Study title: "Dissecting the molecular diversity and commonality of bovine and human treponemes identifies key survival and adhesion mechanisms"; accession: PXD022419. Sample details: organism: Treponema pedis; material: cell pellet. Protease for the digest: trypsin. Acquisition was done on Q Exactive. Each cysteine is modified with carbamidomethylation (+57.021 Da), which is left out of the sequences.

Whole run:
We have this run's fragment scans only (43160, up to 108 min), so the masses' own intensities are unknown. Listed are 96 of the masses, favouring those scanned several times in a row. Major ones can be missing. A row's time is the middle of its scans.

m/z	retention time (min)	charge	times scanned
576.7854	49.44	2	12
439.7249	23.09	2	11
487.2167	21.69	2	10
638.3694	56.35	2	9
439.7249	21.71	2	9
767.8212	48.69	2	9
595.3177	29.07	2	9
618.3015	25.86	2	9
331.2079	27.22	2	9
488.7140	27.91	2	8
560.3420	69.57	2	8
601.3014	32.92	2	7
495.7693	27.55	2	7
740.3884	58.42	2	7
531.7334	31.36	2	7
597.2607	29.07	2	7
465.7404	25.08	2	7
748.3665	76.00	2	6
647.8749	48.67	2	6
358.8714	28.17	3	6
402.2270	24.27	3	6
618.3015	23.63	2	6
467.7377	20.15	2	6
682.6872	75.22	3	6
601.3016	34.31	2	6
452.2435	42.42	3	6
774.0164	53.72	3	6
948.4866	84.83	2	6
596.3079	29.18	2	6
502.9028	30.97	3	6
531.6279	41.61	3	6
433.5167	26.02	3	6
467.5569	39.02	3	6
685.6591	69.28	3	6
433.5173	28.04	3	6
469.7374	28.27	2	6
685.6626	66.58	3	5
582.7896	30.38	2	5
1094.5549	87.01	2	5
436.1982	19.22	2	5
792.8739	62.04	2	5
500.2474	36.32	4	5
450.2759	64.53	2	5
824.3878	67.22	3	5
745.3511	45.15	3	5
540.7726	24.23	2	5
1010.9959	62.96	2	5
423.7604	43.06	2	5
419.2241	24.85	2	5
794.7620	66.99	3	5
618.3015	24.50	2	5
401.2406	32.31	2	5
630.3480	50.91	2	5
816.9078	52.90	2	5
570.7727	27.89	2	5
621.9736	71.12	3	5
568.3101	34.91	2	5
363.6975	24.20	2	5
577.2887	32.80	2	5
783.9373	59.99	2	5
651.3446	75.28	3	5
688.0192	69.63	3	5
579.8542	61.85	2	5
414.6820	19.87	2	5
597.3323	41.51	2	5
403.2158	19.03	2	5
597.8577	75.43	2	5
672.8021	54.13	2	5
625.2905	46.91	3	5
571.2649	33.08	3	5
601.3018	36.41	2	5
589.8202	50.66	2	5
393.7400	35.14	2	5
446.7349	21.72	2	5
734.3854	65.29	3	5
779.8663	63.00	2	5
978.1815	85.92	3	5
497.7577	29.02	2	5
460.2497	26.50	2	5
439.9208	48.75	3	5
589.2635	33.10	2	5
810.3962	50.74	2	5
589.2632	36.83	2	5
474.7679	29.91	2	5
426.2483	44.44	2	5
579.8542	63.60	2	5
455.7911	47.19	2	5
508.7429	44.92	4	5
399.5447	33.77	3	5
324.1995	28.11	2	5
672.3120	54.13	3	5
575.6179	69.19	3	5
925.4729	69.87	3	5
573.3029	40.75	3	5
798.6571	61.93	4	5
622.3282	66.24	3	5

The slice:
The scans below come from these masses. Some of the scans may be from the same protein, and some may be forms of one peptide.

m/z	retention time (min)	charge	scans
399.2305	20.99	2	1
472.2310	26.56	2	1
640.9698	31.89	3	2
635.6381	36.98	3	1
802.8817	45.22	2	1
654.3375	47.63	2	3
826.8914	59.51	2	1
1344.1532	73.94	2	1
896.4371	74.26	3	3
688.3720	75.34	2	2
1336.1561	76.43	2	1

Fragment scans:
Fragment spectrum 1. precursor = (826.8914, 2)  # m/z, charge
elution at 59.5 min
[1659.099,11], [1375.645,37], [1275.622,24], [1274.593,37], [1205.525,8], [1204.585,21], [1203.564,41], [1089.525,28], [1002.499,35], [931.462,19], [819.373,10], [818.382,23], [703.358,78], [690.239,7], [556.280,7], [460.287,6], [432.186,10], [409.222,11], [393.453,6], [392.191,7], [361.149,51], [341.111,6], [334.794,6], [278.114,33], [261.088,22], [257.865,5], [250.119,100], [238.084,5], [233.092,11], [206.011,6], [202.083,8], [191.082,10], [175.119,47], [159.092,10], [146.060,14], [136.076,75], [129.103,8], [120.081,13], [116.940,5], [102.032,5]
Fragment matches:
immonium F: 120.081
immonium Y: 136.076
y1: 175.119
internal NS: 202.083
a2: 250.119
b2-NH3: 261.088
b2: 278.114
b3-H2O: 361.149
y3-NH3: 392.191
y3: 409.222
b4-H2O: 432.186
y4: 556.280
y5: 703.358
y6: 818.382
y7: 931.462
y8: 1002.499
y9: 1089.525
y10: 1203.564
y11: 1274.593
y12: 1375.645
Possible sequences: {"NYTANSALDFFYAR": 0.99}
Source protein: Mannosylglycerate hydrolase MGH1-like glycoside hydrolase domain-containing protein (TPE_0731, S5ZKY4, Treponema pedis)

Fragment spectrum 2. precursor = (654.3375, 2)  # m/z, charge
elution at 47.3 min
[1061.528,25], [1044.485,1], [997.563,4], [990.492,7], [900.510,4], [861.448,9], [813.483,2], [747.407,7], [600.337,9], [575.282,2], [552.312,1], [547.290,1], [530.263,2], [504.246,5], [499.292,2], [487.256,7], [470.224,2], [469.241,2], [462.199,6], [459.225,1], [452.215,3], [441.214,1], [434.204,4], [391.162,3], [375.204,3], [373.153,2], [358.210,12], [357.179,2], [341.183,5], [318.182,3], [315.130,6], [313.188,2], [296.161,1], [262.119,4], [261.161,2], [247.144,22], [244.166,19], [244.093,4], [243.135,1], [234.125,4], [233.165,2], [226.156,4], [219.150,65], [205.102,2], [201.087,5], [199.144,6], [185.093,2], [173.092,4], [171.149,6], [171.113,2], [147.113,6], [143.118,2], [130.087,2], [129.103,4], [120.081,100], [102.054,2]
Fragment matches:
immonium E: 102.054
immonium F: 120.081
y1-H2O: 129.103
y1-NH3: 130.087
internal VA-CO: 143.118
y1: 147.113
internal VA: 171.113
internal AE-CO: 173.092
internal AE: 201.087
a2: 219.150
y2-H2O: 226.156
internal FL-CO: 233.165
internal NF-CO: 234.125
internal LE: 243.135
internal EN: 244.093
y2: 244.166
b2: 247.144
internal FL: 261.161
internal NF: 262.119
internal AEN: 315.130
b3: 318.182
y3-NH3: 341.183
internal LEN: 357.179
y3: 358.210
internal ENF-H2O: 373.153
internal NFL: 375.204
internal ENF: 391.162
internal AENF: 462.199
y4-H2O: 469.241
y4-NH3: 470.224
y4: 487.256
internal ENFL: 504.246
y5: 600.337
y6: 747.407
y7: 861.448
y8: 990.492
y9: 1061.528
Possible sequences: {"FVAENFLENPK": 0.99}
Source protein: Uridine phosphorylase (deoD, S6A9A9, Treponema pedis)

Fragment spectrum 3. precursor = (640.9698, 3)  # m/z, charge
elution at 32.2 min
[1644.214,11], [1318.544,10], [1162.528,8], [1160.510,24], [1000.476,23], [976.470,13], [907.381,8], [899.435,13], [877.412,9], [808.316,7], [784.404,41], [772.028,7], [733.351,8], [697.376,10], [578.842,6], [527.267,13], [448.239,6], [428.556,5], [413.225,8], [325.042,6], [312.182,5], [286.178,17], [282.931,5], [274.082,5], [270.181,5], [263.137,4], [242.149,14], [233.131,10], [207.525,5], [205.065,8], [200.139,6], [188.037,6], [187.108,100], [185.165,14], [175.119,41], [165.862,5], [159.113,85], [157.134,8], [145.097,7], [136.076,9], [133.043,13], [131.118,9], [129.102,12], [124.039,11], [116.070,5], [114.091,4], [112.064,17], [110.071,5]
Fragment matches:
immonium H: 110.071
immonium C(cam): 133.043
a2: 159.113
y1: 175.119
b2: 187.108
internal GM[Oxidation]: 205.065
internal VLG: 270.181
b3: 286.178
y2: 312.182
y3: 413.225
y4: 527.267
y6: 697.376
y7: 784.404
y8: 899.435
y9: 1000.476
y10: 1160.510
Possible sequences: {"SVVLGM[Oxidation]SACTDSGINTHR": 0.99}
Source protein: Uridine phosphorylase (deoD, S6A9A9, Treponema pedis)

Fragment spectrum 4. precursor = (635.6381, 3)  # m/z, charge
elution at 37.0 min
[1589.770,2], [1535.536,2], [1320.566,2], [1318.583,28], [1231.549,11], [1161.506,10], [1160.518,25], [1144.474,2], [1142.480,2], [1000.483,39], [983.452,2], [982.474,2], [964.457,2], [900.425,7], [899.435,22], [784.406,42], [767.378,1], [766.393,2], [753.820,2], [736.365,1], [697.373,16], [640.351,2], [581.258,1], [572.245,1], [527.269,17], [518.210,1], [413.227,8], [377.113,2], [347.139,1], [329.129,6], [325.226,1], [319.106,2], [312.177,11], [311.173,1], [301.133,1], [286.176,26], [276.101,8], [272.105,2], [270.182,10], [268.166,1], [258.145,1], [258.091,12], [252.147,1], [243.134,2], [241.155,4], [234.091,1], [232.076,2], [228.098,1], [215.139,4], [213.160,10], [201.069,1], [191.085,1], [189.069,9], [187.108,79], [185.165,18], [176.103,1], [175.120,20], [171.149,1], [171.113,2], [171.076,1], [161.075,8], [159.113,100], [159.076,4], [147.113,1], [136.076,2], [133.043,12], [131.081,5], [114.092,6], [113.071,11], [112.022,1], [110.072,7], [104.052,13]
Relative to scan 3, the neutral mass is about 16.00 Da lighter. The peaks in common include that scan's y2, y3, y4, y6, y7, y8, y9 and y10.
Fragment matches:
immonium M: 104.052
immonium H: 110.072
internal SA-CO: 131.081
immonium C(cam): 133.043
internal SA: 159.076
a2: 159.113
internal GM-CO: 161.075
internal LG: 171.113
y1: 175.120
internal VL-CO: 185.165
b2: 187.108
internal GM: 189.069
internal VL: 213.160
internal AC: 232.076
internal GMS-H2O: 258.091
internal SGI: 258.145
b3-H2O: 268.166
internal VLG: 270.182
internal GMS: 276.101
b3: 286.176
y2: 312.177
internal SAC: 319.106
internal GMSA: 347.139
internal CTD: 377.113
y3: 413.227
y4: 527.269
y10-NH3²⁺: 572.245
y5: 640.351
y6: 697.373
y14²⁺: 753.820
y7-H2O: 766.393
y7-NH3: 767.378
y7: 784.406
y8: 899.435
y17-H2O²⁺: 900.425
y9-H2O: 982.474
y9-NH3: 983.452
y9: 1000.483
y10: 1160.518
y11: 1231.549
y12: 1318.583
Possible sequences: {"SVVLGMSACTDSGINTHR": 0.99}
Source protein: Uridine phosphorylase (deoD, S6A9A9, Treponema pedis)

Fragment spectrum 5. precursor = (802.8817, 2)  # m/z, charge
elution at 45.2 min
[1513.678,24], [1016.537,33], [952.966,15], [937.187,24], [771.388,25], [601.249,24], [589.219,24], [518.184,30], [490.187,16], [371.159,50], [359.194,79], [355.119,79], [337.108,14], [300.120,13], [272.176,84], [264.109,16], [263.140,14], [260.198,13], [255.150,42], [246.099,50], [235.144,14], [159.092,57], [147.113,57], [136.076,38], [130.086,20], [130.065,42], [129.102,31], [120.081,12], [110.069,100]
Fragment matches:
y1-H2O: 129.102
y1-NH3: 130.086
immonium Y: 136.076
y1: 147.113
immonium W: 159.092
y2: 260.198
b3-H2O: 337.108
b3: 355.119
internal PSAD: 371.159
a4: 490.187
b4: 518.184
b5: 589.219
y9: 1016.537
Possible sequences: {"GCHYAPSADWSLLK": 0.90}
Source protein: Uridine phosphorylase (deoD, S6A9A9, Treponema pedis)

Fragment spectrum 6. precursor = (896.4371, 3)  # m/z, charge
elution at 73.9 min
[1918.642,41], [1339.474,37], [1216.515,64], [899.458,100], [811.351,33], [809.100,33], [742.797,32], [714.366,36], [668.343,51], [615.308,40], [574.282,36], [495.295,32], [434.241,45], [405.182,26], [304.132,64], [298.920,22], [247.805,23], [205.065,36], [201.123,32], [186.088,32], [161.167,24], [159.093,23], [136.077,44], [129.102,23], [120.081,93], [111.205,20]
Fragment matches:
immonium F: 120.081
y1-H2O: 129.102
immonium Y: 136.077
immonium W: 159.093
internal GQ: 186.088
internal VT: 201.123
b2: 205.065
b3: 304.132
b4: 405.182
y3: 434.241
internal PLVGQ: 495.295
b6: 615.308
b9: 899.458
Possible sequences: {"M[Oxidation]GVTPLVGQIASSDVFYDDLETWK": 0.90}
Source protein: Uridine phosphorylase (deoD, S6A9A9, Treponema pedis)

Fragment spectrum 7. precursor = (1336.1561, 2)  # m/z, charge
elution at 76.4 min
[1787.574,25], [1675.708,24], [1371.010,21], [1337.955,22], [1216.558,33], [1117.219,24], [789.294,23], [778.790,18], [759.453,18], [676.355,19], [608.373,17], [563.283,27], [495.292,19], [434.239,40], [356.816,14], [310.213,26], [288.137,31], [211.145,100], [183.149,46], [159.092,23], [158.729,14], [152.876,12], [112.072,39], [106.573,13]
Fragment matches:
immonium W: 159.092
b3: 288.137
internal PLV: 310.213
y3: 434.239
internal PLVGQ: 495.292
y4: 563.283
internal PLVGQI: 608.373
y9: 1216.558
Possible sequences: {"MGVTPLVGQIASSDVFYDDLETWK": 0.60}
Source protein: Uridine phosphorylase (deoD, S6A9A9, Treponema pedis), if the peptide is right

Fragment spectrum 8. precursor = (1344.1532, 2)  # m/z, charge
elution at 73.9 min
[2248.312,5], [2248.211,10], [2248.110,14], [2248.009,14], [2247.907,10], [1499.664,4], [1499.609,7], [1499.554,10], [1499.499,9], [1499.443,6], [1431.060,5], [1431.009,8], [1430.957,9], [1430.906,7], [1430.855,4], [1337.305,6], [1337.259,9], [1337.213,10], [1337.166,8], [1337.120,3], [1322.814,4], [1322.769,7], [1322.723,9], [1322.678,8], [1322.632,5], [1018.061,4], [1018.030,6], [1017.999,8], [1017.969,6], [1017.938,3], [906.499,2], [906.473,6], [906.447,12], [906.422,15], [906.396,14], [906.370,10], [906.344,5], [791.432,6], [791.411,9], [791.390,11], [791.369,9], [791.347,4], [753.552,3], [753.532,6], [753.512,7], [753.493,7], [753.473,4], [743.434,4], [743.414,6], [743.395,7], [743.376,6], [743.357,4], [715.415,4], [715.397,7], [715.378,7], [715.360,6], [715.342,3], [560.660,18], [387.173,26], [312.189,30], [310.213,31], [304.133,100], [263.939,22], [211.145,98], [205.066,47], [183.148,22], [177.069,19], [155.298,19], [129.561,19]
Fragment matches:
a2: 177.069
b2: 205.066
b3: 304.133
internal PLV: 310.213
internal TPL: 312.189
b4-H2O: 387.173
y6: 791.390
y7: 906.422
y12-H2O: 1499.664
Possible sequences: {"M[Oxidation]GVTPLVGQIASSDVFYDDLETWK": 0.60}
Source protein: Uridine phosphorylase (deoD, S6A9A9, Treponema pedis), if the peptide is right

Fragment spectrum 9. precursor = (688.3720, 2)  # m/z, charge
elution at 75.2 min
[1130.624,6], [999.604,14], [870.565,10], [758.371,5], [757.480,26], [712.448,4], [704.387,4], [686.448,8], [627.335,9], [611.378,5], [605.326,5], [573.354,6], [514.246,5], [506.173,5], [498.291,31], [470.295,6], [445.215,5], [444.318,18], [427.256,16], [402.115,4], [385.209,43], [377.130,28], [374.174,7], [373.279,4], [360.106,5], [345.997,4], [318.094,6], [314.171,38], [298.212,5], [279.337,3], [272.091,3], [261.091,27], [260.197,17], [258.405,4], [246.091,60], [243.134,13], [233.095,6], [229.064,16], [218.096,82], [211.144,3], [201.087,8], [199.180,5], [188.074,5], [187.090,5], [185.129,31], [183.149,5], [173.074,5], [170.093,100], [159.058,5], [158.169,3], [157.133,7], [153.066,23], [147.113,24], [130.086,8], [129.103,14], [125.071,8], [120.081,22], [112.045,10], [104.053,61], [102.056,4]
Fragment matches:
immonium E: 102.056
immonium M: 104.053
y1-H2O: 129.103
y1-NH3: 130.086
y1: 147.113
internal IA-CO: 157.133
internal IA: 185.129
internal EA: 201.087
a2: 218.096
b2-NH3: 229.064
internal ME-CO: 233.095
internal EI: 243.134
b2: 246.091
y2: 260.197
internal ME: 261.091
internal IAL: 298.212
internal EIA: 314.171
b3-NH3: 360.106
y3: 373.279
internal MEI: 374.174
b3: 377.130
internal ALEA: 385.209
internal EIAL: 427.256
y4: 444.318
b4: 506.173
y5: 573.354
y6: 686.448
y7: 757.480
y8: 870.565
y9: 999.604
Possible sequences: {"NMMEIALEAIIK": 0.99}
Source protein: Uridine phosphorylase (deoD, S6A9A9, Treponema pedis)

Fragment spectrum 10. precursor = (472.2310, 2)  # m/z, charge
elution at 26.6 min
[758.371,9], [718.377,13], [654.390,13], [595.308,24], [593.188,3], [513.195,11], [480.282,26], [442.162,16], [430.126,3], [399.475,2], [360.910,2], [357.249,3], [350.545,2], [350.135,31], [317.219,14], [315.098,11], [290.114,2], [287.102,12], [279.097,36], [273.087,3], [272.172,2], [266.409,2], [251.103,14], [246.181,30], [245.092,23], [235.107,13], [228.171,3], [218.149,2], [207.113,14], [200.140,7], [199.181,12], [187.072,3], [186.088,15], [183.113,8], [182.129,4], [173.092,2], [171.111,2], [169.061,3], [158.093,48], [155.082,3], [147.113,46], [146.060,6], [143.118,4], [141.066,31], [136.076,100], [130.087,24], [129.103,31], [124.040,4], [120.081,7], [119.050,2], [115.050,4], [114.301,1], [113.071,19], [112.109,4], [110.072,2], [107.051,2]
Fragment matches:
y1-H2O: 129.103
y1-NH3: 130.087
immonium Y: 136.076
y1: 147.113
a2: 158.093
b2-NH3: 169.061
b2: 186.088
internal AY-CO: 207.113
y2-H2O: 228.171
internal AY: 235.107
y2: 246.181
internal YD-CO: 251.103
internal YD: 279.097
y3: 317.219
internal AYD: 350.135
internal YDY: 442.162
y4: 480.282
internal AYDY: 513.195
y5: 595.308
y6: 758.371
Possible sequences: {"NAYDYAVK": 0.99}
Source protein: Uridine phosphorylase (deoD, S6A9A9, Treponema pedis)

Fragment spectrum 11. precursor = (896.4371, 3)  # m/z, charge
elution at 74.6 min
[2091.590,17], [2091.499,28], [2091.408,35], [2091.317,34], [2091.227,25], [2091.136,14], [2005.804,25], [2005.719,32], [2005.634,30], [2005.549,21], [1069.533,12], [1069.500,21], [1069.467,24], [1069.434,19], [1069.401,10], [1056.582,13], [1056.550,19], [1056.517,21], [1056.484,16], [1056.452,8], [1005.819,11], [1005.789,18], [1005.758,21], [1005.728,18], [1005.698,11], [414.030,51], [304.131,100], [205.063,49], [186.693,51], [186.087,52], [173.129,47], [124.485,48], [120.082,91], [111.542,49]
Fragment matches:
immonium F: 120.082
b2: 205.063
b3: 304.131
y8: 1069.500
Possible sequences: {"M[Oxidation]GVTPLVGQIASSDVFYDDLETWK": 0.60}
Source protein: Uridine phosphorylase (deoD, S6A9A9, Treponema pedis), if the peptide is right

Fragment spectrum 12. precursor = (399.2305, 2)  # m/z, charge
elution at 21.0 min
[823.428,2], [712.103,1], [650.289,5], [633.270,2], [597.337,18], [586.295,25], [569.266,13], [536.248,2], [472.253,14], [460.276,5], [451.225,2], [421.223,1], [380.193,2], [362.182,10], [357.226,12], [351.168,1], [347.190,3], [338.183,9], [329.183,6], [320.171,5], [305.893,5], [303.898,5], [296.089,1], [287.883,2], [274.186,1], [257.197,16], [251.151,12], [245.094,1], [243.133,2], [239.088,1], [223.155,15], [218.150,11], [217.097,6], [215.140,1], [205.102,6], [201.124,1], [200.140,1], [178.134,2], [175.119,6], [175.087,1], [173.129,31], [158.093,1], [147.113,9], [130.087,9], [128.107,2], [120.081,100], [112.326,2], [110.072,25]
Fragment matches:
immonium H: 110.072
y1-NH3: 130.087
y1: 147.113
a2: 173.129
y2-H2O: 200.140
b2: 201.124
y2: 218.150
b3-H2O: 320.171
y3-H2O: 329.183
b3: 338.183
y3: 347.190
internal HIE-H2O: 362.182
internal HIE: 380.193
y4: 460.276
y5: 597.337
Possible sequences: {"SIHIEAK": 0.99}
Source protein: Uridine phosphorylase (deoD, S6A9A9, Treponema pedis)

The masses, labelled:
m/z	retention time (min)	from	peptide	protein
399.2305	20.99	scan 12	SIHIEAK	deoD
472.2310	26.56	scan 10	NAYDYAVK	deoD
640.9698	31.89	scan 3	SVVLGM[Oxidation]SACTDSGINTHR	deoD
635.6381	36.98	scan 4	SVVLGMSACTDSGINTHR	deoD
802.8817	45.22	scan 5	GCHYAPSADWSLLK	deoD
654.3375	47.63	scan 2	FVAENFLENPK	deoD
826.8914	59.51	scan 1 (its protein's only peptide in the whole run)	NYTANSALDFFYAR	Mannosylglycerate hydrolase MGH1-like glycoside hydrolase domain-containing protein (S5ZKY4) (rests on one peptide)
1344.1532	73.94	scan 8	M[Oxidation]GVTPLVGQIASSDVFYDDLETWK (uncertain)	deoD, if the peptide is right
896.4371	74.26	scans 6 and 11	M[Oxidation]GVTPLVGQIASSDVFYDDLETWK	deoD
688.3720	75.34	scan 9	NMMEIALEAIIK	deoD
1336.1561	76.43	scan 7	MGVTPLVGQIASSDVFYDDLETWK (uncertain)	deoD, if the peptide is right

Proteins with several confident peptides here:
- Scans 2, 3, 4, 5, 6, 9, 10 and 12: 7 peptides of Uridine phosphorylase (deoD, S6A9A9, Treponema pedis). These scans cover residues 2-8, 27-37, 102-119, 122-167 and 222-233 of its 233 residues. Scans 7, 8 and 11 may belong here too.